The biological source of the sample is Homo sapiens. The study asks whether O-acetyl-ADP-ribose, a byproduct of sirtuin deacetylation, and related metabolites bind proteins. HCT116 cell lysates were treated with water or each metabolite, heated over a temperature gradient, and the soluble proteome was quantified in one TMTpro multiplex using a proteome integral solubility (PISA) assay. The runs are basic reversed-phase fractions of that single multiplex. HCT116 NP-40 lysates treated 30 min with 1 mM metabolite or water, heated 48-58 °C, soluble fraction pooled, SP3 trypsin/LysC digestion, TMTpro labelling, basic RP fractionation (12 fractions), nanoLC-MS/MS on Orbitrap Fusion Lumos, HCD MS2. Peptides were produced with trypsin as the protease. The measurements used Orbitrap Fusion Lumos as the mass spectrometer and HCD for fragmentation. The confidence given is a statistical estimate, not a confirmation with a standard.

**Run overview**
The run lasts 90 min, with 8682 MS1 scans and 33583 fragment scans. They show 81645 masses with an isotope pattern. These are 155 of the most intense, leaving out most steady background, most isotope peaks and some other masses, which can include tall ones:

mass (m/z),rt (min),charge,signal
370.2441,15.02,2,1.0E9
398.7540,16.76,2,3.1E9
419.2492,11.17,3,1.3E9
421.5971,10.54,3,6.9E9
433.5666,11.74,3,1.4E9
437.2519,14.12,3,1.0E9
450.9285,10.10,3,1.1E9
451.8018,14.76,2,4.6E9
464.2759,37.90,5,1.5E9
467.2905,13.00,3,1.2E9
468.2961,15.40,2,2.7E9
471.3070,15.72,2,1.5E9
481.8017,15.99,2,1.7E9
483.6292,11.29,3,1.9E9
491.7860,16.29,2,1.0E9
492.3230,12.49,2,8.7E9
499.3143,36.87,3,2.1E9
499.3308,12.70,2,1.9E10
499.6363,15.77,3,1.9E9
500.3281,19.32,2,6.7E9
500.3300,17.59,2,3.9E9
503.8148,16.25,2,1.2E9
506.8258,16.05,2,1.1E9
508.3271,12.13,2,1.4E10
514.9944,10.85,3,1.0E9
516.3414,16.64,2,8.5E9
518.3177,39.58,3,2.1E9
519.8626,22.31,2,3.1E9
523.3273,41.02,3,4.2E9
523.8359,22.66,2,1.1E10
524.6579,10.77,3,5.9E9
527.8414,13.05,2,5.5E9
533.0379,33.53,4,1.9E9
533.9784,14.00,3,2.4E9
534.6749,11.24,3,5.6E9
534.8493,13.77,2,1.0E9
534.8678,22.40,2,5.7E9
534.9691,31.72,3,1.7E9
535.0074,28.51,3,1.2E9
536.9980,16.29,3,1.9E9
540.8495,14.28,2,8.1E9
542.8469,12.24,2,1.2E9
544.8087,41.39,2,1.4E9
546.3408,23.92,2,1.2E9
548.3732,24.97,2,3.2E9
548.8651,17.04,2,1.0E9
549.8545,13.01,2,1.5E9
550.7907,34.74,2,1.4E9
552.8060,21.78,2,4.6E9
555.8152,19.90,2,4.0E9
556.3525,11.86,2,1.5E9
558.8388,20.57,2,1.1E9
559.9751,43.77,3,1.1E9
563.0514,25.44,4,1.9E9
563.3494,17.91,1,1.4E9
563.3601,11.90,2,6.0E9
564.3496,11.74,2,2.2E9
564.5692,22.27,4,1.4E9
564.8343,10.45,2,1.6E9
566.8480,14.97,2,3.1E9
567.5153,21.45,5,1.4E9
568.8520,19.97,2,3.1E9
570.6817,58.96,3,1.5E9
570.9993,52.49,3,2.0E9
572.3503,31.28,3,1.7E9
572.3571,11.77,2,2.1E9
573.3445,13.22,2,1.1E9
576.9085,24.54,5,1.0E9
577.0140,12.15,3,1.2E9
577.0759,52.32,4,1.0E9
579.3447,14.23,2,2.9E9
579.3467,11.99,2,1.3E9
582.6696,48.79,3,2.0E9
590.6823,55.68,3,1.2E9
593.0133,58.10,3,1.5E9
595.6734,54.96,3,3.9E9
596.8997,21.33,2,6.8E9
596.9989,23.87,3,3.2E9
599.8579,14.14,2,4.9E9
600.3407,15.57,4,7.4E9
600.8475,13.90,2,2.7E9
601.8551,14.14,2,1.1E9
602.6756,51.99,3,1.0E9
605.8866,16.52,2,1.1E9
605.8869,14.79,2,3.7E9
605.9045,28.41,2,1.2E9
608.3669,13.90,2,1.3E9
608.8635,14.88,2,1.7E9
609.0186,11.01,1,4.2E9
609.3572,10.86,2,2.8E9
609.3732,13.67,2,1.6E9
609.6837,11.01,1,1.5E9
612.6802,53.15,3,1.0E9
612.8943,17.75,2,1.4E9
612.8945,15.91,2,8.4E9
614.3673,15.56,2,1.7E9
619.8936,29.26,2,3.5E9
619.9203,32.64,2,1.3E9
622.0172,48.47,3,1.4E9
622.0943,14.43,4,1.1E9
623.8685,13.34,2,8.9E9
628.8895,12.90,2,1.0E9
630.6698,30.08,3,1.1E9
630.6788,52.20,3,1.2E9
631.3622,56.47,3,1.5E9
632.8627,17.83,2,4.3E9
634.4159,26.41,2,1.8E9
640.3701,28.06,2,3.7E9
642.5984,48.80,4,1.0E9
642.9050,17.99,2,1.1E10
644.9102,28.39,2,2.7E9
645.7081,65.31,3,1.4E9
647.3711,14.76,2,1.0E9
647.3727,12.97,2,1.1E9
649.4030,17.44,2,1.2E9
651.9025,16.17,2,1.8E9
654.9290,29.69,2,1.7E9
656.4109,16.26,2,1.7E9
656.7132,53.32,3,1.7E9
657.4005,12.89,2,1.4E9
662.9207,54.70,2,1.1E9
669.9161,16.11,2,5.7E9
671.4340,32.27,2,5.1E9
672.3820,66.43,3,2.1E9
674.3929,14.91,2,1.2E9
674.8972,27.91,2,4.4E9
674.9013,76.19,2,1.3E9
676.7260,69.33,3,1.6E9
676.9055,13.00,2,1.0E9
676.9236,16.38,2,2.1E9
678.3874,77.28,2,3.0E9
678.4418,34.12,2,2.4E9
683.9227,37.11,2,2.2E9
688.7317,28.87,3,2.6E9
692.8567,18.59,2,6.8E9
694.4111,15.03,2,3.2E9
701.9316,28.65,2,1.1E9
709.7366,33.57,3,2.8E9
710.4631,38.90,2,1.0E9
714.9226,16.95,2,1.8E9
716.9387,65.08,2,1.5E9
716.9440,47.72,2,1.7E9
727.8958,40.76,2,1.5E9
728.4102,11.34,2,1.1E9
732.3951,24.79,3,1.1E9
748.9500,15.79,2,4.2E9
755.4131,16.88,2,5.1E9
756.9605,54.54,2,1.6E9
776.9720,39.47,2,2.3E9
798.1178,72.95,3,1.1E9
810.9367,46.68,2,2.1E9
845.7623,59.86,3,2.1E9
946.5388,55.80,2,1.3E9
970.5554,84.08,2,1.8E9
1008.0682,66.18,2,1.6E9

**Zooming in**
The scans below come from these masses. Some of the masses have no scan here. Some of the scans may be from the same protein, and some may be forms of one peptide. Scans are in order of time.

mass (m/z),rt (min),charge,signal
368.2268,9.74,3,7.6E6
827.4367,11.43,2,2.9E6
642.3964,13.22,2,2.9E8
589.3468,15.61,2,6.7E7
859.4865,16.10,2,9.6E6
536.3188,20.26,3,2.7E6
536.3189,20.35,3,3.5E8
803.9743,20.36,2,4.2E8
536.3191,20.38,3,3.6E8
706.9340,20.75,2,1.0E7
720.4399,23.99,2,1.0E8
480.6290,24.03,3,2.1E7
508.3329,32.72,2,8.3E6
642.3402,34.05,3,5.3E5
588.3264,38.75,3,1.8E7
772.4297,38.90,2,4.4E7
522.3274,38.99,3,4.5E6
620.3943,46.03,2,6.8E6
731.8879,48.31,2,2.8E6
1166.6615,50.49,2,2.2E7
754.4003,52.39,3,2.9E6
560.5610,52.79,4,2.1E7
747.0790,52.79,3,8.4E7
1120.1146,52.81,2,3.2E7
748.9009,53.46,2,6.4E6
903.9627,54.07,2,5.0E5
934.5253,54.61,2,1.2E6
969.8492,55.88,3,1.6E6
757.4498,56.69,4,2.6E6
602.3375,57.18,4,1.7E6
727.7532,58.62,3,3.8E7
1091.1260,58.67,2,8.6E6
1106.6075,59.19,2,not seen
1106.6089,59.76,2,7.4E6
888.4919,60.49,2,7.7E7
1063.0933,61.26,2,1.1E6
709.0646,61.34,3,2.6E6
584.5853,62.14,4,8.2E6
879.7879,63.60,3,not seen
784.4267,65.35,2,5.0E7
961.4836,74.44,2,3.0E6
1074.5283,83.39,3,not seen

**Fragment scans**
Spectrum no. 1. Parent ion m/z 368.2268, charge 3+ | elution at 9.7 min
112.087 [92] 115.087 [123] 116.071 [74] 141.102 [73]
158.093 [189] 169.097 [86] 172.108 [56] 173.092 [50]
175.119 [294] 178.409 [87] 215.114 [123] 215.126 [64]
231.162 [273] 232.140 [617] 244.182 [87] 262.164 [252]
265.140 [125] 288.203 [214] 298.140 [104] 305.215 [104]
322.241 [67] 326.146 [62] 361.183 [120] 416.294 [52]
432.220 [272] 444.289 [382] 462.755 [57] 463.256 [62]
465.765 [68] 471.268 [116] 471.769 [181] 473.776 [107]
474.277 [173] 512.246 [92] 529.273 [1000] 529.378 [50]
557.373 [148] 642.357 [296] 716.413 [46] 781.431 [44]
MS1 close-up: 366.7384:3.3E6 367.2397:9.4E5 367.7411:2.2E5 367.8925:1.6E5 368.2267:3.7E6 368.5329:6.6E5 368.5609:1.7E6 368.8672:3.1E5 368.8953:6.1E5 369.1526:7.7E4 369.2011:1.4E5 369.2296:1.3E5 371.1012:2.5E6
Potential peptides:
  [TMTpro]-RIPAEGR [99%]
Protein: Glyoxylate reductase/hydroxypyruvate reductase (GRHPR, Q9UBQ7)
Peak labels: imm. R-NH3 = 112.087, int. PA-CO = 141.102, y1-NH3 = 158.093, int. PA = 169.097, y1 = 175.119, y2-NH3 = 215.114, b1^2+ = 231.162, y2 = 232.140, y5^2+ = 265.140, int. PAE = 298.140, tag ion = 305.215, y3 = 361.183, y4 = 432.220, y5-NH3 = 512.246, y5 = 529.273, b2-NH3 = 557.373, y6 = 642.357

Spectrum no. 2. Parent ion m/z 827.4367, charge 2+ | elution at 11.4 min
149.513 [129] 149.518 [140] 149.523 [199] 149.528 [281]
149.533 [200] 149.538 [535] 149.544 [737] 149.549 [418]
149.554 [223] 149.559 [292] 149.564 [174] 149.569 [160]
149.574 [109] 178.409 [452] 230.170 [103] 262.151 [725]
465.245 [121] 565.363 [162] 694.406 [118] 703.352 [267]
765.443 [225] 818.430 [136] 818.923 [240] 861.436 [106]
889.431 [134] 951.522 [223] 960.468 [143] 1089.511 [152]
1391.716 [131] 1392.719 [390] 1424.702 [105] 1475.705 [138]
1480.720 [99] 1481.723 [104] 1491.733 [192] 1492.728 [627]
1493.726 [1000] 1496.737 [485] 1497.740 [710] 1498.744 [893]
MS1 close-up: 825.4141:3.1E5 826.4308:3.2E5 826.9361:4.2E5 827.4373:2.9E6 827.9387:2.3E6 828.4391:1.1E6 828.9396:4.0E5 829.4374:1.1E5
Potential peptides:
  [TMTpro]-C[Carbamidomethyl]THWAEGGK[TMTpro] [99%]
Protein: C-1-tetrahydrofolate synthase, cytoplasmic (MTHFD1, P11586)
Peak labels: b1 = 465.245, y3 = 565.363, y4 = 694.406, b3 = 703.352, y5 = 765.443, precursor-H2O^2+ = 818.430, precursor-NH3^2+ = 818.923, a4 = 861.436, b4 = 889.431, y6 = 951.522, b5 = 960.468, b6 = 1089.511

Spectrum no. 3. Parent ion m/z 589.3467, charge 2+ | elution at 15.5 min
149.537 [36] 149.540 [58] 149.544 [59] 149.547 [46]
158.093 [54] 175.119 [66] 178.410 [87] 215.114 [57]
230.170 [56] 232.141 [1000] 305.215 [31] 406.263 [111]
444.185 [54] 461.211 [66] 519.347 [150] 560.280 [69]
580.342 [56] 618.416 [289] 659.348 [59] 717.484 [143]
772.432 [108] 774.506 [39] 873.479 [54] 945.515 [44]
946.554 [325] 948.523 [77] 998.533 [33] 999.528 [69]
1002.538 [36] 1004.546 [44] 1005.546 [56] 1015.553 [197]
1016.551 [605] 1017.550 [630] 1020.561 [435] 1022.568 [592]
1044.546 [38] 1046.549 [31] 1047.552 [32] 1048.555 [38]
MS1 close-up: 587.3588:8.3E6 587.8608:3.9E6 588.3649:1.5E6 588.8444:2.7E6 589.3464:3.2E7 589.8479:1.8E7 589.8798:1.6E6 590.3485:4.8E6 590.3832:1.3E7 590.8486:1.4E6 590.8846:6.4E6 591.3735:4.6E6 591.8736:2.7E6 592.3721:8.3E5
Potential peptides:
  [TMTpro]-TLVVGGDGR [99%]
Protein: Phosphoglucomutase-1 (PGM1, P36871)
Peak labels: y1-NH3 = 158.093, y1 = 175.119, y2-NH3 = 215.114, y2 = 232.141, tag ion = 305.215, b1 = 406.263, y5-NH3 = 444.185, y5 = 461.211, b2 = 519.347, y6 = 560.280, precursor-H2O^2+ = 580.342, b3 = 618.416, y7 = 659.348, b4 = 717.484, y8 = 772.432, b5 = 774.506, b7 = 946.554

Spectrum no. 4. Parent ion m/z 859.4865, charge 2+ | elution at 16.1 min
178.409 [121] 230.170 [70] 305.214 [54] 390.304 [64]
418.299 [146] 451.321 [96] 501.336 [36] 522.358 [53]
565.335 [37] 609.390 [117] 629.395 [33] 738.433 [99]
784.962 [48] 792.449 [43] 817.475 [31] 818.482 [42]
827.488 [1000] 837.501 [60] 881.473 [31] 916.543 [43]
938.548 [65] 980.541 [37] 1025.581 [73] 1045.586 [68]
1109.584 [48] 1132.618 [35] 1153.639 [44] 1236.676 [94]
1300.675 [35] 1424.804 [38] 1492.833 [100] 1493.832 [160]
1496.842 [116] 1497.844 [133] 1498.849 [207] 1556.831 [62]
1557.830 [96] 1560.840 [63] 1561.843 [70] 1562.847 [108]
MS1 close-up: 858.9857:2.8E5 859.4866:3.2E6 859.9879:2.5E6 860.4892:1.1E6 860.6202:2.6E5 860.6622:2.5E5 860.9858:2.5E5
Potential peptides:
  [TMTpro]-LM[Oxidation]QSTVESAK[TMTpro] [99%]
Protein: C-1-tetrahydrofolate synthase, cytoplasmic (MTHFD1, P11586)
Peak labels: tag ion = 305.214, a1 = 390.304, b1 = 418.299, y1 = 451.321, b2-CH4SO = 501.336, y2 = 522.358, b2 = 565.335, y3 = 609.390, b3-CH4SO = 629.395, y4 = 738.433, b5-CH4SO = 817.475, precursor-CH4SO^2+ = 827.488, y5 = 837.501, b5 = 881.473, b6-CH4SO = 916.543, y6 = 938.548, b6 = 980.541, y7 = 1025.581, b7-CH4SO = 1045.586, b7 = 1109.584, b8-CH4SO = 1132.618, y8 = 1153.639, y9-CH4SO = 1236.676, y9 = 1300.675

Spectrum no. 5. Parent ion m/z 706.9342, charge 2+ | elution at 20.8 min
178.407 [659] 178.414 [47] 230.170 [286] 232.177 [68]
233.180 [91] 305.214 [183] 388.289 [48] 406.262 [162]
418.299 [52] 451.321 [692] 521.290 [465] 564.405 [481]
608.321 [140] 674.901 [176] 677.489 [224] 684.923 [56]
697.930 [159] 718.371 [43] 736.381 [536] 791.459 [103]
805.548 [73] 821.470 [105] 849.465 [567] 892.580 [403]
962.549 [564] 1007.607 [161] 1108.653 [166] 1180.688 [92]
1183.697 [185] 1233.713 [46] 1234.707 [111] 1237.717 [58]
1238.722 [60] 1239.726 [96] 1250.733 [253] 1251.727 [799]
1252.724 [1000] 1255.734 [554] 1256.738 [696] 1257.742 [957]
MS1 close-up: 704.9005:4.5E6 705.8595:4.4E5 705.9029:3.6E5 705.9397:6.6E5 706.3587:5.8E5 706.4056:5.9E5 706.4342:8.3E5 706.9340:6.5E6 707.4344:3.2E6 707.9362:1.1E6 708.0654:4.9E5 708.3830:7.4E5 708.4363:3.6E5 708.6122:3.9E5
Potential peptides:
  [TMTpro]-TDSQILK[TMTpro] [50%]
  [TMTpro]-TDSQLLK[TMTpro] [50%]
The sequence fits with Ile and with Leu.
Protein: Insulin receptor (INSR, P06213) (or a close relative)
Peak labels, assuming the first: tag ion = 305.214, b1 = 406.262, y1 = 451.321, b2 = 521.290, y2 = 564.405, b3 = 608.321, y3 = 677.489, precursor-H2O^2+ = 697.930, b4-H2O = 718.371, b4 = 736.381, y4 = 805.548, a5 = 821.470, b5 = 849.465, y5 = 892.580, b6 = 962.549, y6 = 1007.607

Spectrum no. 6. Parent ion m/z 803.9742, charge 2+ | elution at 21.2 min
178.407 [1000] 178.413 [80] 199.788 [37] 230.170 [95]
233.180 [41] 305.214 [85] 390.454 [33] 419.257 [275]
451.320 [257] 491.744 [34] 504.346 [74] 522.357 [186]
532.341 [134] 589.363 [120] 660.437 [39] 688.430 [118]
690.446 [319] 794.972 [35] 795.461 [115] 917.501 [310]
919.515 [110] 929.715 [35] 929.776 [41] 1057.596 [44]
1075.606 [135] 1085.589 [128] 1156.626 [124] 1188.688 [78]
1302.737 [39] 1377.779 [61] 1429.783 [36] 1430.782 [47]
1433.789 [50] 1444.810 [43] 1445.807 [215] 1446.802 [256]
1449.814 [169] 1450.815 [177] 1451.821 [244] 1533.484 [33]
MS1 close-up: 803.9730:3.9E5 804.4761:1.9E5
Potential peptides:
  [TMTpro]-NIGVDNPAAK[TMTpro] [99%]
Protein: T-complex protein 1 subunit beta (CCT2, P78371)
Peak labels: tag ion = 305.214, b1 = 419.257, y1 = 451.320, a2 = 504.346, y2 = 522.357, b2 = 532.341, b3 = 589.363, a4 = 660.437, b4 = 688.430, y4 = 690.446, precursor-H2O^2+ = 794.972, precursor-NH3^2+ = 795.461, b6 = 917.501, y6 = 919.515, y8-H2O = 1057.596, y8 = 1075.606, b8 = 1085.589, b9 = 1156.626, y9 = 1188.688

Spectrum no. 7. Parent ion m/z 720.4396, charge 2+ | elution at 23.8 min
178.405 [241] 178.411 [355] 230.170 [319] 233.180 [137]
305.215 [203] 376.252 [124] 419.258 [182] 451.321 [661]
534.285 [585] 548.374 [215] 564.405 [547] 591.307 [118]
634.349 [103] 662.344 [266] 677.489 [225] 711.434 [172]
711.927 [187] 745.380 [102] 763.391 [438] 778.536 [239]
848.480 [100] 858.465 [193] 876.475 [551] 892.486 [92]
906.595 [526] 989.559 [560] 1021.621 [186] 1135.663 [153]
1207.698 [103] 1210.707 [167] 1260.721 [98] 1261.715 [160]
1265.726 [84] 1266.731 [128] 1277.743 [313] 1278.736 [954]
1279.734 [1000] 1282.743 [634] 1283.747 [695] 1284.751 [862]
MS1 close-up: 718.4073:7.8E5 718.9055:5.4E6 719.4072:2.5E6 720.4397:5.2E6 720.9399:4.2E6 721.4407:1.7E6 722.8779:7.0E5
Potential peptides:
  [TMTpro]-NDGATILK[TMTpro] [99%]
Protein: T-complex protein 1 subunit beta (CCT2, P78371) (or a close relative)
Peak labels: tag ion = 305.215, b1 = 419.258, y1 = 451.321, b2 = 534.285, y2 = 564.405, b3 = 591.307, a4 = 634.349, b4 = 662.344, y3 = 677.489, precursor-H2O^2+ = 711.434, precursor-NH3^2+ = 711.927, b5-H2O = 745.380, b5 = 763.391, y4 = 778.536, a6 = 848.480, b6-H2O = 858.465, b6 = 876.475, y6 = 906.595, b7 = 989.559, y7 = 1021.621

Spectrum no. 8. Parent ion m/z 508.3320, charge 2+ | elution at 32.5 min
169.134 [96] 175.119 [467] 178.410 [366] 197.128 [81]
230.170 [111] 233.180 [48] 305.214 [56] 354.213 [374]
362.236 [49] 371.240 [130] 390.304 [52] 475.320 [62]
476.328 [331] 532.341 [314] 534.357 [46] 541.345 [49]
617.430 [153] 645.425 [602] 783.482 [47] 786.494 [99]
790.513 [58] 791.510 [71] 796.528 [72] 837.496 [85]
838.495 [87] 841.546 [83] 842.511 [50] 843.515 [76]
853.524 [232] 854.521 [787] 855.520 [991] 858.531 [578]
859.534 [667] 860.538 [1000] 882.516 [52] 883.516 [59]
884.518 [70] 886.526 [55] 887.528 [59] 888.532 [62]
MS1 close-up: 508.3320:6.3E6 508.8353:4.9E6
Potential peptides:
  [TMTpro]-GLGLPVR [98%]
Protein: Reduced folate transporter (SLC19A1, P41440)
Peak labels: y1 = 175.119, tag ion = 305.214, y3-NH3 = 354.213, b1 = 362.236, y3 = 371.240, b2 = 475.320, b3 = 532.341, y5 = 541.345, a4 = 617.430, b4 = 645.425, b6 = 841.546

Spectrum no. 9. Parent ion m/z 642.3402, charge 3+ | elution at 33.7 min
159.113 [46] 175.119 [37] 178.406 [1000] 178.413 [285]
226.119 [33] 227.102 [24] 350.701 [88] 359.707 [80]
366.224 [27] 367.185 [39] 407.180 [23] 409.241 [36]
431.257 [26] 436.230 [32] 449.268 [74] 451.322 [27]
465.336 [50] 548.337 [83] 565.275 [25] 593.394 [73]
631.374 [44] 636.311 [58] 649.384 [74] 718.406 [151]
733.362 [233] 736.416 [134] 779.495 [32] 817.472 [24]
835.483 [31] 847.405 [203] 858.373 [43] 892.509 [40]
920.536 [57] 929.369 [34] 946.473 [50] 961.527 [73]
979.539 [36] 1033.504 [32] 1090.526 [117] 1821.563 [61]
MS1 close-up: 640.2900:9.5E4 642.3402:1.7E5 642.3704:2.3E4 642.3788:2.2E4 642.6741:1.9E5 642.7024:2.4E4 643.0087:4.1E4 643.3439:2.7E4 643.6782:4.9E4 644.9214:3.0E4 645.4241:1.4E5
Potential peptides:
  [TMTpro]-GSVTSVGSVNPAENFR [99%]
Protein: X-ray repair cross-complementing protein 5 (XRCC5, P13010)
Peak labels: y1 = 175.119, y6^2+ = 367.185, b2-H2O = 431.257, y3 = 436.230, b2 = 449.268, b3 = 548.337, y4 = 565.275, b4-H2O = 631.374, y5 = 636.311, b4 = 649.384, b5-H2O = 718.406, y6 = 733.362, b5 = 736.416, b6-H2O = 817.472, b6 = 835.483, y7 = 847.405, b7 = 892.509, y8 = 946.473, b8-H2O = 961.527, b8 = 979.539, y9 = 1033.504, y10 = 1090.526

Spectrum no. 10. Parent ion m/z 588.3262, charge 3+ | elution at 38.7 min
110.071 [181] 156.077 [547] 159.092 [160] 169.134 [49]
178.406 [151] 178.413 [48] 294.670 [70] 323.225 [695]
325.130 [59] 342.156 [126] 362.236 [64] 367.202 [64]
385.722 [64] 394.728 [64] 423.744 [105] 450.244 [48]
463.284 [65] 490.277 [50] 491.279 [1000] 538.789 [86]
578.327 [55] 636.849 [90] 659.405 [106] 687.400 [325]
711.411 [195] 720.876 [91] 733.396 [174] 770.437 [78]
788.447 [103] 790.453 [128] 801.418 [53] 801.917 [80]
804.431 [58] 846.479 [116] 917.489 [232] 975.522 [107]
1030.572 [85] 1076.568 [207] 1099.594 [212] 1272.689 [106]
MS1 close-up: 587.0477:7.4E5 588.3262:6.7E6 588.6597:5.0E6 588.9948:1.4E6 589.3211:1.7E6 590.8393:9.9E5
Potential peptides:
  [TMTpro]-GEPVTNLVPSM[Oxidation]VSL [40%]
Protein: Proteasome activator complex subunit 4 (PSME4, Q14997), if the peptide is right
Peak labels: b1 = 362.236, a2 = 463.284, b2 = 491.279, a4 = 659.405, b4 = 687.400, b5-H2O = 770.437, b5 = 788.447, y9 = 975.522, y10 = 1076.568, y12 = 1272.689

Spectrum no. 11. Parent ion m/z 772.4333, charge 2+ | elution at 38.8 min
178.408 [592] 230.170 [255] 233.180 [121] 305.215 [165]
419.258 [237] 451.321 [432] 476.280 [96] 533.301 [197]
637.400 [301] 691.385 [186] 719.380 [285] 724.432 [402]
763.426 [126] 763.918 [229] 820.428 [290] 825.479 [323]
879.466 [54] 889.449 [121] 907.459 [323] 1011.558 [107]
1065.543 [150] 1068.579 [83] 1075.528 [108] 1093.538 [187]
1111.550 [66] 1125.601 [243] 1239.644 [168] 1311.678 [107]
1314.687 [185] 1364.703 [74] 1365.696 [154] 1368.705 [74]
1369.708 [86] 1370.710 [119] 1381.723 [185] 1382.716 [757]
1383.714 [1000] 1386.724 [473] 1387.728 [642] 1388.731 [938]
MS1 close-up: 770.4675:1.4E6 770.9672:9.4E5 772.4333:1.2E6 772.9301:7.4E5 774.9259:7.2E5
Potential peptides:
  [TMTpro]-NGGWTSWK[TMTpro] [99%]
Protein: Glyoxylate reductase/hydroxypyruvate reductase (GRHPR, Q9UBQ7)
Peak labels: tag ion = 305.215, b1 = 419.258, y1 = 451.321, b2 = 476.280, b3 = 533.301, y2 = 637.400, a4 = 691.385, b4 = 719.380, y3 = 724.432, precursor-H2O^2+ = 763.426, precursor-NH3^2+ = 763.918, b5 = 820.428, y4 = 825.479, a6 = 879.466, b6-H2O = 889.449, b6 = 907.459, y5 = 1011.558, a7 = 1065.543, y6 = 1068.579, b7-H2O = 1075.528, b7 = 1093.538, y7 = 1125.601

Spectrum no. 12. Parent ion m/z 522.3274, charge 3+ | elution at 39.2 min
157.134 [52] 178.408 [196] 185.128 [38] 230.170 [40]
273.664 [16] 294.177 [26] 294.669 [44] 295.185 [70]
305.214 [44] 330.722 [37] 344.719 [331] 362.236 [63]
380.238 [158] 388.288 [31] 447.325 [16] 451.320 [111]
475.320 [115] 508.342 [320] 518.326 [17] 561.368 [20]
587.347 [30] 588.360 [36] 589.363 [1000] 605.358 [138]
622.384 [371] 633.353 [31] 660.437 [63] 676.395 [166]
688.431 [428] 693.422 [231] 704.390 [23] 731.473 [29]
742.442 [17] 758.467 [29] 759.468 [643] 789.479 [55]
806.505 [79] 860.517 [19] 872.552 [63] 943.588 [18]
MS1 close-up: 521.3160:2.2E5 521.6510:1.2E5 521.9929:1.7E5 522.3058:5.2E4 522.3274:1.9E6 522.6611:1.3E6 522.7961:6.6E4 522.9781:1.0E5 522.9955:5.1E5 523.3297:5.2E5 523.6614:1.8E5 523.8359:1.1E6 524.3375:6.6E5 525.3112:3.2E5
Potential peptides:
  [TMTpro]-GINVALANGK[TMTpro] [99%]
Protein: Protein FAM3C (FAM3C, Q92520)
Peak labels: int. AL-CO = 157.134, int. AL = 185.128, tag ion = 305.214, b1 = 362.236, a2 = 447.325, y1 = 451.320, b2 = 475.320, y2 = 508.342, a3 = 561.368, b3 = 589.363, y3-NH3 = 605.358, y3 = 622.384, a4 = 660.437, y4-NH3 = 676.395, b4 = 688.431, y4 = 693.422, a5 = 731.473, b5-NH3 = 742.442, b5 = 759.468, y5-NH3 = 789.479, y5 = 806.505, y6-NH3 = 860.517, b6 = 872.552, b7 = 943.588

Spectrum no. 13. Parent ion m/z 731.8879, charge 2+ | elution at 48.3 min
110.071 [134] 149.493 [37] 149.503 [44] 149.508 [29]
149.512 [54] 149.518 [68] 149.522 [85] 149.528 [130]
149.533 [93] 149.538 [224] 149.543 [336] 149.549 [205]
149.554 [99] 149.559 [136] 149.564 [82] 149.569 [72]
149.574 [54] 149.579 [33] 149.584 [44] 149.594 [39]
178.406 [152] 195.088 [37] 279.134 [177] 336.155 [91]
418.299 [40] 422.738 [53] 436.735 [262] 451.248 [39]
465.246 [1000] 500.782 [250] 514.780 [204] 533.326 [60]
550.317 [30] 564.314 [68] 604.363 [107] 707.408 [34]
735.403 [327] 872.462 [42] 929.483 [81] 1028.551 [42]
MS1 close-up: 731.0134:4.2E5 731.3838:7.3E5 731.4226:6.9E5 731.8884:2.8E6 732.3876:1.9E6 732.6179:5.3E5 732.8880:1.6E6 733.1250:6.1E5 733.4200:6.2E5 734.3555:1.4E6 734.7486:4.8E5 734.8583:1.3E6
Potential peptides:
  [TMTpro]-IDAMHGVVGPY [99%]
Protein: Phosphoglucomutase-1 (PGM1, P36871)
Peak labels: imm. H = 110.071, int. HG = 195.088, y2 = 279.134, y3 = 336.155, b1 = 418.299, b5^2+ = 436.735, b6^2+ = 465.246, b7^2+ = 514.780, b2 = 533.326, b8^2+ = 564.314, b3 = 604.363, a4 = 707.408, b4 = 735.403, b5 = 872.462, b6 = 929.483, b7 = 1028.551

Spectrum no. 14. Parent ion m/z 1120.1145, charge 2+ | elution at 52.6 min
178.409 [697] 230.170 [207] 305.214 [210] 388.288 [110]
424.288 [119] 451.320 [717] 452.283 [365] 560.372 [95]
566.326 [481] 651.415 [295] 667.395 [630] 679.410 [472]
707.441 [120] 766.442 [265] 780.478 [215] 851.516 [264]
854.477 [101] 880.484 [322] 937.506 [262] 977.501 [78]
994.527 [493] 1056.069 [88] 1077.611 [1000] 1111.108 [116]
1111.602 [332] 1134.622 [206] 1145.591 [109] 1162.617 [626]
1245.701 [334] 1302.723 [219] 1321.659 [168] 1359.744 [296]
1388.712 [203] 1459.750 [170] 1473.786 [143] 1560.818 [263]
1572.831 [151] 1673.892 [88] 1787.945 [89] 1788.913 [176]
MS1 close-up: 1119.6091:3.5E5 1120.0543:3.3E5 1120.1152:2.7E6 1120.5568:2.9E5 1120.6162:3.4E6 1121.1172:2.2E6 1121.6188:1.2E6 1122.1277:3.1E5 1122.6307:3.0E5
Potential peptides:
  [TMTpro]-FNISNGGPAPEAITDK[TMTpro] [99%]
Protein: Phosphoglucomutase-1 (PGM1, P36871)
Peak labels: tag ion = 305.214, a1 = 424.288, y1 = 451.320, b1 = 452.283, b2 = 566.326, a3 = 651.415, y3 = 667.395, b3 = 679.410, b4 = 766.442, y4 = 780.478, y5 = 851.516, b5 = 880.484, b6 = 937.506, b7-NH3 = 977.501, b7 = 994.527, y7 = 1077.611, precursor-H2O^2+ = 1111.108, precursor-NH3^2+ = 1111.602, a9 = 1134.622, b9-NH3 = 1145.591, b9 = 1162.617, y9 = 1245.701, y10 = 1302.723, y11 = 1359.744, b11 = 1388.712, b12 = 1459.750, y12 = 1473.786, y13 = 1560.818, b13 = 1572.831, b14 = 1673.892, y15 = 1787.945, b15 = 1788.913

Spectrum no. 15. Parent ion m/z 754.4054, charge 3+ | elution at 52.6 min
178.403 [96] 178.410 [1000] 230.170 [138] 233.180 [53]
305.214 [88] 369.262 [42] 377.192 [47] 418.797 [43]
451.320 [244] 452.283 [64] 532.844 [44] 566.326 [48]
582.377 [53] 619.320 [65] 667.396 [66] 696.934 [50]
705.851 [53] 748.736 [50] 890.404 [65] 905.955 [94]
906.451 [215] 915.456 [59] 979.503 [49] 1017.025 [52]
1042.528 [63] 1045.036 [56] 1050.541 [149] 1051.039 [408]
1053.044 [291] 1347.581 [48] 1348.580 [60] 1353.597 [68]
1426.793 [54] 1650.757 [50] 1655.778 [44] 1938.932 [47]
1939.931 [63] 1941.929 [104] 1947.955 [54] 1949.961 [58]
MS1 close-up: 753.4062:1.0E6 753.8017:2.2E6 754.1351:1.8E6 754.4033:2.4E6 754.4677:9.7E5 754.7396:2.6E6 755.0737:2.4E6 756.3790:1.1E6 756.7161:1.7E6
Potential peptides:
  [TMTpro]-FNISNGGPAPEAITDK[TMTpro] and a sodium ion in place of a proton (+21.982 Da), position not fixed by the fragments [40%]
Protein: Phosphoglucomutase-1 (PGM1, P36871), if the peptide is right
Peak labels: tag ion = 305.214, y1 = 451.320, b1 = 452.283, b2 = 566.326, y3 = 667.396, precursor-NH3^3+ = 748.736

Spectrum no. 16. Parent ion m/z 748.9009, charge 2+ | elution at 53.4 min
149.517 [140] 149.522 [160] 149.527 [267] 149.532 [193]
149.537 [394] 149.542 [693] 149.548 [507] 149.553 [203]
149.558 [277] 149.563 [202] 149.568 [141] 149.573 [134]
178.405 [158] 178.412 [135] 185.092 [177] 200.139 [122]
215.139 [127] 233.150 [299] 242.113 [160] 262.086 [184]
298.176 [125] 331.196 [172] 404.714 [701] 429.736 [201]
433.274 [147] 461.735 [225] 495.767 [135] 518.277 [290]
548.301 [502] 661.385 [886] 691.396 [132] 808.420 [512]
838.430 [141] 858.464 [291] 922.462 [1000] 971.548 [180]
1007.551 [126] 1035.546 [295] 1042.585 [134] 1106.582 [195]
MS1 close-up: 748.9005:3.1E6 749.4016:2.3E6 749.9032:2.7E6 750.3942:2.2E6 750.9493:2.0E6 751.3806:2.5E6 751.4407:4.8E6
Potential peptides:
  [TMTpro]-QDLM[Oxidation]NIAGTTL [99%]
Protein: T-complex protein 1 subunit beta (CCT2, P78371)
Peak labels: y2-H2O = 215.139, y2 = 233.150, b1 = 433.274, b2 = 548.301, b3 = 661.385, b4 = 808.420, b5-CH4SO = 858.464, b5 = 922.462, b6-CH4SO = 971.548, a6 = 1007.551, b6 = 1035.546, b7-CH4SO = 1042.585, b7 = 1106.582

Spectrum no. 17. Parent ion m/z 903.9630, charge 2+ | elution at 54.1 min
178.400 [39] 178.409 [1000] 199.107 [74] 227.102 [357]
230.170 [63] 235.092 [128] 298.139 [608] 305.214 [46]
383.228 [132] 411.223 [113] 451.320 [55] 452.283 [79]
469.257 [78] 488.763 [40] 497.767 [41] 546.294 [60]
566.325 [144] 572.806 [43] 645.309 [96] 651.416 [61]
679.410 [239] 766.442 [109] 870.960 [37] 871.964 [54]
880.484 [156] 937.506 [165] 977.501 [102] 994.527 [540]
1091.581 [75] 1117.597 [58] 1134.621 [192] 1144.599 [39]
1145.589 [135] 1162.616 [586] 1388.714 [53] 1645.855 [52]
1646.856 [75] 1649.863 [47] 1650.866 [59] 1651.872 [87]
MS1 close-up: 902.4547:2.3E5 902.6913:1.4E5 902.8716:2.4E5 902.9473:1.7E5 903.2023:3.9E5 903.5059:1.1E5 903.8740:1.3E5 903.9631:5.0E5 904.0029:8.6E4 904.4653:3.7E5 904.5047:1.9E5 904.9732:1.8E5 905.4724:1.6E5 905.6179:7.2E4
Compared with scan 14, this peptide measures about 432.30 Da lighter. The peaks in common include that scan's b2, b3, b4, b5, b6, b7, b9 and b11. Shifted by that mass: that scan's y3 to 235.092 (y2 here), y7 to 645.309 (y6 here).
Potential peptides:
  [TMTpro]-FNISNGGPAPEAITD [99%]
Protein: Phosphoglucomutase-1 (PGM1, P36871)
Peak labels: int. PE-CO = 199.107, int. PE = 227.102, y2 = 235.092, int. APE = 298.139, tag ion = 305.214, int. PEAI = 411.223, b1 = 452.283, b2 = 566.325, y6 = 645.309, a3 = 651.416, b3 = 679.410, b4 = 766.442, b5 = 880.484, b6 = 937.506, b7-NH3 = 977.501, b7 = 994.527, b8 = 1091.581, a9 = 1134.621, b9-H2O = 1144.599, b9-NH3 = 1145.589, b9 = 1162.616, b11 = 1388.714

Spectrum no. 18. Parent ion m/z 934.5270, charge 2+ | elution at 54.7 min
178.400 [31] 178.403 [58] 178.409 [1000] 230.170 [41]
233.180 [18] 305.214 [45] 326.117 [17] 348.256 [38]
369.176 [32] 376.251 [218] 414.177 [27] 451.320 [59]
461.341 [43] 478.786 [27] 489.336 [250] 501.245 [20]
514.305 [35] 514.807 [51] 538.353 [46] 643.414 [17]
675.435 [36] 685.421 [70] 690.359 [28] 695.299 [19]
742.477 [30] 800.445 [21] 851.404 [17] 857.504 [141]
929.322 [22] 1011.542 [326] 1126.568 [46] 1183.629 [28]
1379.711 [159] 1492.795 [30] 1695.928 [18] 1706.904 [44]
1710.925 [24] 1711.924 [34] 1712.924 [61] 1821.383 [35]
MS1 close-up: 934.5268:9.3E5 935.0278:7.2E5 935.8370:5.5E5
Potential peptides:
  [TMTpro]-ALPGVDPNDFSK[TMTpro] [99%]
Protein: Proteasome activator complex subunit 4 (PSME4, Q14997)
Peak labels: tag ion = 305.214, a1 = 348.256, int. PGVD = 369.176, b1 = 376.251, y1 = 451.320, a2 = 461.341, b2 = 489.336, y2 = 538.353, b4 = 643.414, y3 = 685.421, y10^2+ = 690.359, b5 = 742.477, y4 = 800.445, b6 = 857.504, y6 = 1011.542, y7 = 1126.568, b9 = 1183.629, y10 = 1379.711, y11 = 1492.795

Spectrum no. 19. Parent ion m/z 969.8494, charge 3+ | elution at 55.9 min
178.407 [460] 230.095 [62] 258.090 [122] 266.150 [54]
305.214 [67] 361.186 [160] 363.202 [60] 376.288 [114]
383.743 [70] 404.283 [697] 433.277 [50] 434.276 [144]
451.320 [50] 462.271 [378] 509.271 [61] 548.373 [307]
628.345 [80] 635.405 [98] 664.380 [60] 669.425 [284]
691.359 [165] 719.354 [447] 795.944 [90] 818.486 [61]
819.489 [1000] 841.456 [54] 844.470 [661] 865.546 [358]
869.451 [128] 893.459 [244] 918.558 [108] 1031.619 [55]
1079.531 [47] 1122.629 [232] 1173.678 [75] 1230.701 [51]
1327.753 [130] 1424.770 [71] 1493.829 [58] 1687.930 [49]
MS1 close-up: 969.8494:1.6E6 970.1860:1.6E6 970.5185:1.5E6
Potential peptides:
  [TMTpro]-VPPAPVPC[Carbamidomethyl]PPPS[Phospho]PGPSAVPSSPK[TMTpro] [95%]
Protein: BAG family molecular chaperone regulator 3 (BAG3, O95817)
Peak labels: int. PC[Carbamidomethyl]-CO = 230.095, int. PC[Carbamidomethyl] = 258.090, int. PPA = 266.150, tag ion = 305.214, int. PPAP = 363.202, a1 = 376.288, b1 = 404.283, y1 = 451.320, int. PPAPV = 462.271, int. PGPSAV = 509.271, y2 = 548.373, y3 = 635.405, y11^2+ = 664.380, b4 = 669.425, y14-H3PO4^2+ = 795.944, y5 = 819.489, y15-H3PO4^2+ = 844.470, b6 = 865.546, y15^2+ = 893.459, y6 = 918.558, b8 = 1122.629, y9 = 1173.678, y10 = 1230.701, y11 = 1327.753, y13-H3PO4 = 1493.829, y15-H3PO4 = 1687.930

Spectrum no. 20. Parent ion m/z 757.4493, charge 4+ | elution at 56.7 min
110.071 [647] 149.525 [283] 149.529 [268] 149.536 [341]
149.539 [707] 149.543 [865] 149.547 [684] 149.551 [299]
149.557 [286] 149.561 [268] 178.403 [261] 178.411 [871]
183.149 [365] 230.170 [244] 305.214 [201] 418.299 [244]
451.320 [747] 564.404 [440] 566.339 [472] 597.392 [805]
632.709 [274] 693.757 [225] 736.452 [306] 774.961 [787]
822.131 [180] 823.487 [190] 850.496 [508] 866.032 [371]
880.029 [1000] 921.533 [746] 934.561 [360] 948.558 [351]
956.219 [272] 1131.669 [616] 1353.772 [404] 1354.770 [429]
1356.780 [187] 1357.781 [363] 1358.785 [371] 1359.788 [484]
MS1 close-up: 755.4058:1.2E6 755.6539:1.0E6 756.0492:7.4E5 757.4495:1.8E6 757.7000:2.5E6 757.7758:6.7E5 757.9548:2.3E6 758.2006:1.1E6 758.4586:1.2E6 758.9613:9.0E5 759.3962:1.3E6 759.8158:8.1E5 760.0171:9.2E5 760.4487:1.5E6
Potential peptides:
  [TMTpro]-IETIK[TMTpro]PEEPLHPIANGDIK[TMTpro] [99%]
Protein: SUN domain-containing ossification factor (SUCO, Q9UBS9)
Peak labels: imm. H = 110.071, tag ion = 305.214, b1 = 418.299, y1 = 451.320, y2 = 564.404, y8^2+ = 566.339, b5^2+ = 597.392, b11^3+ = 632.709, y4 = 736.452, b8^2+ = 774.961, b9^2+ = 823.487, y5 = 850.496, b10^2+ = 880.029, y6 = 921.533, b11^2+ = 948.558, y8 = 1131.669

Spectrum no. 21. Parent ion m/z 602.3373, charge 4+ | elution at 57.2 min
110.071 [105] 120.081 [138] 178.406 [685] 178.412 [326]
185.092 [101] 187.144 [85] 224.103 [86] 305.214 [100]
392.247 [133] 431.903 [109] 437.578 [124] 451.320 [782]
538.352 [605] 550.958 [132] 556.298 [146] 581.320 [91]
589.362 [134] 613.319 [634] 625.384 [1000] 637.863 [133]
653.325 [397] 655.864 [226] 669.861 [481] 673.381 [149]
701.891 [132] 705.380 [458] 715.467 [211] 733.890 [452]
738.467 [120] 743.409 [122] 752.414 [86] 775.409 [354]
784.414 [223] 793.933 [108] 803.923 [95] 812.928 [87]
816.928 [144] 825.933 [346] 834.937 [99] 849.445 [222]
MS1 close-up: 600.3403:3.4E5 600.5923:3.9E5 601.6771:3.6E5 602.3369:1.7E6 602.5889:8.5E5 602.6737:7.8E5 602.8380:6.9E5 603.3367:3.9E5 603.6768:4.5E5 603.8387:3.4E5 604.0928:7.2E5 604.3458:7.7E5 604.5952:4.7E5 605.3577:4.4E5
Potential peptides:
  [TMTpro]-FRQDLM[Oxidation]NIAGTTLSSK[TMTpro] [99%]
Protein: T-complex protein 1 subunit beta (CCT2, P78371)
Peak labels: imm. F = 120.081, tag ion = 305.214, y1 = 451.320, y2 = 538.352, b6^2+ = 556.298, b7^2+ = 613.319, y3 = 625.384, b8^2+ = 669.861, b9^2+ = 705.380, b10^2+ = 733.890, y4 = 738.467, b11-H2O^2+ = 775.409, b11^2+ = 784.414, b12-H2O^2+ = 825.933, b12^2+ = 834.937

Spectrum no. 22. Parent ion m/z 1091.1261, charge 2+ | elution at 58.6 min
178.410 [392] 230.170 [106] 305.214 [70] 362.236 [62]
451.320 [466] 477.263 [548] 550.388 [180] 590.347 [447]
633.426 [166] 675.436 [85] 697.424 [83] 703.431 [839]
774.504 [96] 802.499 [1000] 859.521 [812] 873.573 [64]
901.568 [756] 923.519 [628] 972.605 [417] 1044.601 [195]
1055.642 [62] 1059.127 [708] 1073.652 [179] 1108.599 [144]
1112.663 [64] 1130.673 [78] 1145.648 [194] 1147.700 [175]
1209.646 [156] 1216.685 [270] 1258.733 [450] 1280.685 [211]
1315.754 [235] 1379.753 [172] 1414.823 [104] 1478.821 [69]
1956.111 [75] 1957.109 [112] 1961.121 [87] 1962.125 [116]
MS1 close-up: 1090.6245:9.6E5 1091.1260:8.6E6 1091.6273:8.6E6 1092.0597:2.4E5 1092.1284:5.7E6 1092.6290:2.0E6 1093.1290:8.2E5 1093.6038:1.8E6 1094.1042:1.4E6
Potential peptides:
  [TMTpro]-GDILVVATGQPEM[Oxidation]VK[TMTpro] [99%]
Protein: C-1-tetrahydrofolate synthase, cytoplasmic (MTHFD1, P11586)
Peak labels: tag ion = 305.214, b1 = 362.236, y1 = 451.320, b2 = 477.263, y2 = 550.388, b3 = 590.347, y3-CH4SO = 633.426, a4 = 675.436, y3 = 697.424, b4 = 703.431, a5 = 774.504, b5 = 802.499, y5-CH4SO = 859.521, a6 = 873.573, b6 = 901.568, y5 = 923.519, b7 = 972.605, y7-CH4SO = 1044.601, b8-H2O = 1055.642, precursor-CH4SO^2+ = 1059.127, b8 = 1073.652, y7 = 1108.599, b9-H2O = 1112.663, b9 = 1130.673, y8-CH4SO = 1145.648, y8 = 1209.646, y9-CH4SO = 1216.685, b10 = 1258.733, y9 = 1280.685, y10-CH4SO = 1315.754, y10 = 1379.753, y11-CH4SO = 1414.823, y11 = 1478.821

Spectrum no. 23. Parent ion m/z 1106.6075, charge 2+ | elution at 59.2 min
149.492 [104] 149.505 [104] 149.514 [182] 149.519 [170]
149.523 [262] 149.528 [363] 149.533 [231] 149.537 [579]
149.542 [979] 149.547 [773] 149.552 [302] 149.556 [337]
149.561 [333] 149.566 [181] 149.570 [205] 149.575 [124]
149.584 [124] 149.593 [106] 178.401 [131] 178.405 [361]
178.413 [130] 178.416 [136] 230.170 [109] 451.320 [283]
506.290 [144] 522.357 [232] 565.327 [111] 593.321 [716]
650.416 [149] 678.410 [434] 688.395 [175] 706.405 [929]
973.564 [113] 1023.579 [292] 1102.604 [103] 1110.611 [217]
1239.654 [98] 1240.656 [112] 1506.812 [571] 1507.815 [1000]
Potential peptides:
  [TMTpro]-SNSIPGIESPFEQAK[TMTpro] [99%]
Protein: X-ray repair cross-complementing protein 5 (XRCC5, P13010)
Peak labels: y1 = 451.320, b2 = 506.290, y2 = 522.357, a3 = 565.327, b3 = 593.321, y3 = 650.416, a4 = 678.410, b4-H2O = 688.395, b4 = 706.405, b7 = 973.564, y6 = 1023.579, b8 = 1102.604, y7 = 1110.611, y8 = 1239.654, y8 M+1 = 1240.656, y11 = 1506.812, y11 M+1 = 1507.815

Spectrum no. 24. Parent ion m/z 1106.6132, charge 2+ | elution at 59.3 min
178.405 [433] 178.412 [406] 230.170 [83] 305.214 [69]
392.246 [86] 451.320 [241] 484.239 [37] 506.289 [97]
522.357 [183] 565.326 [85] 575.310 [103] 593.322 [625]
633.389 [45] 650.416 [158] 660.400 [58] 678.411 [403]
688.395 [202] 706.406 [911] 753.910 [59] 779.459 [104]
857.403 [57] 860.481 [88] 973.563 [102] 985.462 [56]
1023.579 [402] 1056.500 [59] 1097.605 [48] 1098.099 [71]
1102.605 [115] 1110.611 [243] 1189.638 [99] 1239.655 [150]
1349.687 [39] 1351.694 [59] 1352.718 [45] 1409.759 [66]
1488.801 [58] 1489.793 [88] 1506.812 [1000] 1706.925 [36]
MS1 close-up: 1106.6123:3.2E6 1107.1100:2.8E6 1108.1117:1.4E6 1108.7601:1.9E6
Same precursor as scan 23 and at about the same time. The peaks in common include scan 23's b8, y1, y2, y3, y6, y7, y8 and y11.
Potential peptides:
  [TMTpro]-SNSIPGIESPFEQAK[TMTpro] [99%]
Protein: X-ray repair cross-complementing protein 5 (XRCC5, P13010)
Peak labels: tag ion = 305.214, b1 = 392.246, y1 = 451.320, int. PGIES = 484.239, b2 = 506.289, y2 = 522.357, a3 = 565.326, b3-H2O = 575.310, b3 = 593.322, y3-NH3 = 633.389, y3 = 650.416, a4 = 678.411, b4-H2O = 688.395, b4 = 706.406, y11^2+ = 753.910, y4 = 779.459, b6 = 860.481, b7 = 973.563, y6 = 1023.579, precursor-H2O^2+ = 1097.605, precursor-NH3^2+ = 1098.099, b8 = 1102.605, y7 = 1110.611, b9 = 1189.638, y8 = 1239.655, y10 = 1409.759, y11-H2O = 1488.801, y11-NH3 = 1489.793, y11 = 1506.812, y13 = 1706.925

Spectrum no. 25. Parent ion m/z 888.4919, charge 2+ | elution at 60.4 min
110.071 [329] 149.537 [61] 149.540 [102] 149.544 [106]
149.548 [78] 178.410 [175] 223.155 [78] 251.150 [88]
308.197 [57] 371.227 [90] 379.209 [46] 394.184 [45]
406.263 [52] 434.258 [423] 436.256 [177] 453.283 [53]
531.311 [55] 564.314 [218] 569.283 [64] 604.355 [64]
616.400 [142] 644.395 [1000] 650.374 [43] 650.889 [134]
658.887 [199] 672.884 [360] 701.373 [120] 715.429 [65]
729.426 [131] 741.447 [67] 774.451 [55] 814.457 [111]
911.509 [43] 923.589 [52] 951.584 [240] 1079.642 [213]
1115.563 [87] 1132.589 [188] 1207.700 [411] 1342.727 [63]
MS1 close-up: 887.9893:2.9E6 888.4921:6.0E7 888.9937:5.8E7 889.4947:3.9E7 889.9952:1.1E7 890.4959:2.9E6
Potential peptides:
  [TMTpro]-EPLPPIQQHIWN [99%]
Protein: X-ray repair cross-complementing protein 5 (XRCC5, P13010)
Peak labels: imm. H = 110.071, int. HI-CO = 223.155, int. HI = 251.150, int. PLP = 308.197, int. QHI = 379.209, int. QQH = 394.184, a1 = 406.263, b1 = 434.258, int. PPIQ = 436.256, b2 = 531.311, int. PPIQQ = 564.314, y4 = 569.283, a3 = 616.400, b3 = 644.395, b9^2+ = 672.884, int. PPIQQH = 701.373, b10^2+ = 729.426, b4 = 741.447, a6 = 923.589, b6 = 951.584, b7 = 1079.642, y9-NH3 = 1115.563, y9 = 1132.589, b8 = 1207.700, y11 = 1342.727

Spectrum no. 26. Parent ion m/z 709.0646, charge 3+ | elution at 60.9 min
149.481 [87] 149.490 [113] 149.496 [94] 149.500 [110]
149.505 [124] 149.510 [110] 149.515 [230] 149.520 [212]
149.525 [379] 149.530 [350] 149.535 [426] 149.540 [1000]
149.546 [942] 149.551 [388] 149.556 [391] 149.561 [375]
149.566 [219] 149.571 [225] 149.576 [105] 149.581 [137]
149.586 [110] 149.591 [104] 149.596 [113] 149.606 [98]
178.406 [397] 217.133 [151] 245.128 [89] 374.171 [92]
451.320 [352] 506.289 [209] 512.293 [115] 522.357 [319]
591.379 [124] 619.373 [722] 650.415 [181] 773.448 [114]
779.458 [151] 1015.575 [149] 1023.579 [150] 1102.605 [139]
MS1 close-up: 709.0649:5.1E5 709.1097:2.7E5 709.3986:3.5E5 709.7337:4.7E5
Relative to scan 23, this peptide measures about 87.03 Da lighter. Recurring here: that scan's y1, y2, y3 and y6. Moved by the same mass: scan 23's b3 to 506.289 (b2 here), b4 to 619.373 (b3 here), b8 to 1015.575 (b7 here).
Potential peptides:
  [TMTpro]-NSIPGIESPFEQAK[TMTpro] [99%]
Protein: X-ray repair cross-complementing protein 5 (XRCC5, P13010)
Peak labels: int. PFE = 374.171, y1 = 451.320, b2 = 506.289, y6^2+ = 512.293, y2 = 522.357, a3 = 591.379, b3 = 619.373, y3 = 650.415, b5 = 773.448, y4 = 779.458, b7 = 1015.575, y6 = 1023.579, b8 = 1102.605

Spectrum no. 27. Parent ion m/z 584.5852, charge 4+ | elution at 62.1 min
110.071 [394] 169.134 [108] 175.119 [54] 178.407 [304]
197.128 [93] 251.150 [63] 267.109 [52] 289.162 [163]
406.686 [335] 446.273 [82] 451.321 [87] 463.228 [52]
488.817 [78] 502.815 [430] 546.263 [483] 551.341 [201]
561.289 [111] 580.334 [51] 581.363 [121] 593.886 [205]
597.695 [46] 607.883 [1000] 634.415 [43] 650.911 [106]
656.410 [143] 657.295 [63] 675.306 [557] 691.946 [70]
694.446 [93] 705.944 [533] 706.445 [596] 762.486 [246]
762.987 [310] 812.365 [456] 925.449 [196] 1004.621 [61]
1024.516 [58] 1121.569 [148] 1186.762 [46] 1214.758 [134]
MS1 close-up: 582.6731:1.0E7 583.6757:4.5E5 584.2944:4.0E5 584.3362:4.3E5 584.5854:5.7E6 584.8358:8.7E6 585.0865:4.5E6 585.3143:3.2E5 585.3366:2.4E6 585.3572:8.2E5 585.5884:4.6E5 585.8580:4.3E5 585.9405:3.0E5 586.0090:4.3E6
Potential peptides:
  [TMTpro]-LRPGYIPIPVLHEGAENR [99%]
Protein: BAG family molecular chaperone regulator 3 (BAG3, O95817)
Peak labels: imm. H = 110.071, int. PV-CO = 169.134, y1 = 175.119, int. PV = 197.128, int. LH = 251.150, int. HE = 267.109, y2 = 289.162, y7^2+ = 406.686, b5^2+ = 446.273, y8^2+ = 463.228, b6^2+ = 502.815, y5 = 546.263, b7^2+ = 551.341, y10^2+ = 561.289, precursor-NH3^4+ = 580.334, b8^2+ = 607.883, b9^2+ = 656.410, y6-H2O = 657.295, y6 = 675.306, b10^2+ = 705.944, b10^2+ M+1 = 706.445, b11^2+ = 762.486, b11^2+ M+1 = 762.987, y7 = 812.365, y8 = 925.449, b6 = 1004.621, y9 = 1024.516, y10 = 1121.569, a8 = 1186.762, b8 = 1214.758

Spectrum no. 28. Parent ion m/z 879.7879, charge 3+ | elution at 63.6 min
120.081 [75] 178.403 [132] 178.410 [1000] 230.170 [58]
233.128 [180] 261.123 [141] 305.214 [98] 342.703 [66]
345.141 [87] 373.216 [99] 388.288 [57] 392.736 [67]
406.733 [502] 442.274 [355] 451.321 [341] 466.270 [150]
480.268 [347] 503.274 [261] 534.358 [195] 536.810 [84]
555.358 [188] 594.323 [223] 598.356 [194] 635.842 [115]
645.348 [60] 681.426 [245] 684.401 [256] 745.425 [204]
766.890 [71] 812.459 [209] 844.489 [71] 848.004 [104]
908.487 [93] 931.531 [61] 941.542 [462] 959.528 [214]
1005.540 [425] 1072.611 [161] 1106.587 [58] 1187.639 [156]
Potential peptides:
  [TMTpro]-HIEQFLDTNETPYFM[Oxidation]K[TMTpro] [99%]
Protein: X-ray repair cross-complementing protein 5 (XRCC5, P13010)
Peak labels: imm. F = 120.081, int. PY-CO = 233.128, int. PY = 261.123, tag ion = 305.214, b3^2+ = 342.703, int. TNE = 345.141, y3^2+ = 373.216, b4^2+ = 406.733, b1 = 442.274, y1 = 451.321, b5^2+ = 480.268, y5^2+ = 503.274, y2-CH4SO = 534.358, b6^2+ = 536.810, b2 = 555.358, b7^2+ = 594.323, y2 = 598.356, b8-H2O^2+ = 635.842, y3-CH4SO = 681.426, b3 = 684.401, y3 = 745.425, b4 = 812.459, y4-CH4SO = 844.489, y4 = 908.487, a5 = 931.531, y5-CH4SO = 941.542, b5 = 959.528, y5 = 1005.540, b6 = 1072.611, y6 = 1106.587, b7 = 1187.639

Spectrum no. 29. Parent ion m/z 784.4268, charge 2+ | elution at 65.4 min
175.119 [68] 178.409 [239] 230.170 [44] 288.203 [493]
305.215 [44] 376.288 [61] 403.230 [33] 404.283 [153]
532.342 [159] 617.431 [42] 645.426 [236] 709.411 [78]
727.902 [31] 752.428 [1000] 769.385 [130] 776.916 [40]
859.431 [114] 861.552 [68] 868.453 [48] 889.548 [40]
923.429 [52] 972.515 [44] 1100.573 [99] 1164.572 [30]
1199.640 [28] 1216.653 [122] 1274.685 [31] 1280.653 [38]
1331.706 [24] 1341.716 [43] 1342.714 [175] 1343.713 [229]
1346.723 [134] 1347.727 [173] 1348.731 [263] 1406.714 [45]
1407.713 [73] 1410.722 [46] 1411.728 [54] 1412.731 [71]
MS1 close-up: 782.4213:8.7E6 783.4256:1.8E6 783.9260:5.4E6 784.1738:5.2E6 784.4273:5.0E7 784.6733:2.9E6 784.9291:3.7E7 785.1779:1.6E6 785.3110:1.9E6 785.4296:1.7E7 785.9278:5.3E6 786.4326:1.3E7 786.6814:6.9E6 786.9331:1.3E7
Potential peptides:
  [TMTpro]-VQLPFM[Oxidation]EDLR [99%]
Protein: X-ray repair cross-complementing protein 5 (XRCC5, P13010)
Peak labels: y1 = 175.119, y2 = 288.203, tag ion = 305.215, a1 = 376.288, y3 = 403.230, b1 = 404.283, b2 = 532.342, a3 = 617.431, b3 = 645.426, precursor-CH4SO^2+ = 752.428, y7-CH4SO = 859.431, a5 = 861.552, b5 = 889.548, y7 = 923.429, y8-CH4SO = 972.515, y9-CH4SO = 1100.573, y9 = 1164.572, b8-CH4SO = 1216.653, b8 = 1280.653

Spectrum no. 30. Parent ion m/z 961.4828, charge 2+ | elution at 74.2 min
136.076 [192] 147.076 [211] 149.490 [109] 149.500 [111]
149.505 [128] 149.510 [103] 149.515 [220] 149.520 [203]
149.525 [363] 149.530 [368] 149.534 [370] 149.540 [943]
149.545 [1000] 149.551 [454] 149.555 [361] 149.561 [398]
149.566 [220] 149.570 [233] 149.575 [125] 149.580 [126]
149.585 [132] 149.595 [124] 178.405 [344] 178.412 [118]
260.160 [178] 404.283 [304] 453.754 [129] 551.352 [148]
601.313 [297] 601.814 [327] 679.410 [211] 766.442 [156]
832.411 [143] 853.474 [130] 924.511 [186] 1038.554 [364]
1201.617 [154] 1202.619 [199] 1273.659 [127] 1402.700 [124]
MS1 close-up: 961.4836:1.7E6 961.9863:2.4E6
Potential peptides:
  [TMTpro]-VFQSSANYAENFIQ [99%]
Protein: Phosphoglucomutase-1 (PGM1, P36871)
Peak labels: imm. Y = 136.076, y1 = 147.076, y2 = 260.160, b1 = 404.283, b2 = 551.352, b3 = 679.410, b4 = 766.442, b5 = 853.474, b6 = 924.511, b7 = 1038.554, b8 = 1201.617, b8 M+1 = 1202.619

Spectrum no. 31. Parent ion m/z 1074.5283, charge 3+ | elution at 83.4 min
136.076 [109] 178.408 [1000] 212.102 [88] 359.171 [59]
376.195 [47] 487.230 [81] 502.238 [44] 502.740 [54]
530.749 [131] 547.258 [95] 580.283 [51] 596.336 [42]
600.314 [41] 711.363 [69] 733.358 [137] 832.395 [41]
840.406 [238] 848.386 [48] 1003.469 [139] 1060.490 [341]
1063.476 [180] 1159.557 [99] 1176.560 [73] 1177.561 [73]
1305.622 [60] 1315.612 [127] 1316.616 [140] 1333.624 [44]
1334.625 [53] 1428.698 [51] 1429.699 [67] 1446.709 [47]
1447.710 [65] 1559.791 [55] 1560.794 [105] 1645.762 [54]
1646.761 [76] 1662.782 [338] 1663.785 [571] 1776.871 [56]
Potential peptides:
  [TMTpro]-YQDEYGVSSIIPNFQISQDSVGNSNR [99%]
Protein: E3 ubiquitin-protein ligase RNF138 (RNF138, Q8WVD3)
Peak labels: imm. Y = 136.076, int. PN = 212.102, y3-NH3 = 359.171, y3 = 376.195, int. PNFQ = 487.230, y5 = 547.258, b2 = 596.336, int. PNFQI = 600.314, b3 = 711.363, y7 = 733.358, b4 = 840.406, y8 = 848.386, b5 = 1003.469, b6 = 1060.490, y10 = 1063.476, b7 = 1159.557, y11 = 1176.560, y11 M+1 = 1177.561, a9 = 1305.622, b9-H2O = 1315.612, b9-H2O M+1 = 1316.616, b9 = 1333.624, b9 M+1 = 1334.625, b10-H2O = 1428.698, b10-H2O M+1 = 1429.699, b10 = 1446.709, b10 M+1 = 1447.710, b11 = 1559.791, y15-NH3 = 1645.762, y15-NH3 M+1 = 1646.761, y15 = 1662.782, y15 M+1 = 1663.785

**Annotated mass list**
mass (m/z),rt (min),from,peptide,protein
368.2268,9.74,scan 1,[TMTpro]-RIPAEGR,GRHPR
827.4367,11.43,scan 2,[TMTpro]-C[Carbamidomethyl]THWAEGGK[TMTpro],MTHFD1
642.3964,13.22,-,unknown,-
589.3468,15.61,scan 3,[TMTpro]-TLVVGGDGR,PGM1
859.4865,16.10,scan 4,[TMTpro]-LM[Oxidation]QSTVESAK[TMTpro],MTHFD1
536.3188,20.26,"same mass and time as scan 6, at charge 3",[TMTpro]-NIGVDNPAAK[TMTpro],CCT2
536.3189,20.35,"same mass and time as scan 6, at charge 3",[TMTpro]-NIGVDNPAAK[TMTpro],CCT2
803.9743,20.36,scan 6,[TMTpro]-NIGVDNPAAK[TMTpro],CCT2
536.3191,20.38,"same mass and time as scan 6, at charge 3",[TMTpro]-NIGVDNPAAK[TMTpro],CCT2
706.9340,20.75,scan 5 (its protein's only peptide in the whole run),[TMTpro]-TDSQILK[TMTpro] (I or L uncertain),INSR (or a close relative) (rests on one peptide)
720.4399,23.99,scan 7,[TMTpro]-NDGATILK[TMTpro],CCT2 (or a close relative)
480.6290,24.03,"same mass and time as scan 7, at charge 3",[TMTpro]-NDGATILK[TMTpro],CCT2 (or a close relative)
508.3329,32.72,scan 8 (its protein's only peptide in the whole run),[TMTpro]-GLGLPVR,SLC19A1 (rests on one peptide)
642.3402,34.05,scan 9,[TMTpro]-GSVTSVGSVNPAENFR,XRCC5
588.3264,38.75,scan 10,[TMTpro]-GEPVTNLVPSM[Oxidation]VSL (only a guess),"PSME4, if the peptide is right"
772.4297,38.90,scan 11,[TMTpro]-NGGWTSWK[TMTpro],GRHPR
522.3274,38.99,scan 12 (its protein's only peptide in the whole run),[TMTpro]-GINVALANGK[TMTpro],FAM3C (rests on one peptide)
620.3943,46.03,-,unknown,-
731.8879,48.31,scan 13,[TMTpro]-IDAMHGVVGPY,PGM1
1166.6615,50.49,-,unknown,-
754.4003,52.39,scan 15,"[TMTpro]-FNISNGGPAPEAITDK[TMTpro] plus a sodium ion in place of a proton (+21.982 Da), site not determined (only a guess)","PGM1, if the peptide is right"
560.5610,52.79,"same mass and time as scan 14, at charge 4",[TMTpro]-FNISNGGPAPEAITDK[TMTpro],PGM1
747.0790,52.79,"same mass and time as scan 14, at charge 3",[TMTpro]-FNISNGGPAPEAITDK[TMTpro],PGM1
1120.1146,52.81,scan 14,[TMTpro]-FNISNGGPAPEAITDK[TMTpro],PGM1
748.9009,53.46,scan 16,[TMTpro]-QDLM[Oxidation]NIAGTTL,CCT2
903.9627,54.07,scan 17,[TMTpro]-FNISNGGPAPEAITD,PGM1
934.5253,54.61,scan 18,[TMTpro]-ALPGVDPNDFSK[TMTpro],PSME4
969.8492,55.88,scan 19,[TMTpro]-VPPAPVPC[Carbamidomethyl]PPPS[Phospho]PGPSAVPSSPK[TMTpro],BAG3
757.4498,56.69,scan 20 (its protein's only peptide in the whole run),[TMTpro]-IETIK[TMTpro]PEEPLHPIANGDIK[TMTpro],SUCO (rests on one peptide)
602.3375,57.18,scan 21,[TMTpro]-FRQDLM[Oxidation]NIAGTTLSSK[TMTpro],CCT2
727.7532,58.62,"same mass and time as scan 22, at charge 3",[TMTpro]-GDILVVATGQPEM[Oxidation]VK[TMTpro],MTHFD1
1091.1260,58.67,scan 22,[TMTpro]-GDILVVATGQPEM[Oxidation]VK[TMTpro],MTHFD1
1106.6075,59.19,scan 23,[TMTpro]-SNSIPGIESPFEQAK[TMTpro],XRCC5
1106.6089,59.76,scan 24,[TMTpro]-SNSIPGIESPFEQAK[TMTpro],XRCC5
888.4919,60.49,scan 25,[TMTpro]-EPLPPIQQHIWN,XRCC5
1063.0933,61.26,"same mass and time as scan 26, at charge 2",[TMTpro]-NSIPGIESPFEQAK[TMTpro],XRCC5
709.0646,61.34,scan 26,[TMTpro]-NSIPGIESPFEQAK[TMTpro],XRCC5
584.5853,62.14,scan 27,[TMTpro]-LRPGYIPIPVLHEGAENR,BAG3
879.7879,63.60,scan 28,[TMTpro]-HIEQFLDTNETPYFM[Oxidation]K[TMTpro],XRCC5
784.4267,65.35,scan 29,[TMTpro]-VQLPFM[Oxidation]EDLR,XRCC5
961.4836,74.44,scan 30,[TMTpro]-VFQSSANYAENFIQ,PGM1
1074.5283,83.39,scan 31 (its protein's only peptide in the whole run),[TMTpro]-YQDEYGVSSIIPNFQISQDSVGNSNR,RNF138 (rests on one peptide)

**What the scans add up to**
- Scans 1 and 11: 2 peptides of Glyoxylate reductase/hydroxypyruvate reductase (GRHPR, Q9UBQ7). These scans cover residues 14-20 and 135-142 of its 328 residues.
- Scans 2, 4 and 22: 3 peptides of C-1-tetrahydrofolate synthase, cytoplasmic (MTHFD1, P11586). These scans cover residues 209-223, 283-292 and 785-793 of its 935 residues.
- Scans 3, 13, 14, 17 and 30: 5 peptides of Phosphoglucomutase-1 (PGM1, P36871). These scans cover residues 28-41, 56-64, 131-146 and 222-232 of its 562 residues. Scan 15 may belong here too.
- Scans 6, 7, 16 and 21: 4 peptides of T-complex protein 1 subunit beta (CCT2, P78371). These scans cover residues 65-82 and 155-170 of its 535 residues. 1 of the peptides could also come from a close relative.
- Scans 9, 23, 24, 25, 26, 28 and 29: 6 peptides of X-ray repair cross-complementing protein 5 (XRCC5, P13010). These scans cover residues 21-35, 422-431, 503-514, 584-599 and 619-634 of its 732 residues.
- Scans 19 and 27: 2 peptides of BAG family molecular chaperone regulator 3 (BAG3, O95817). These scans cover residues 89-106 and 366-388 of its 575 residues.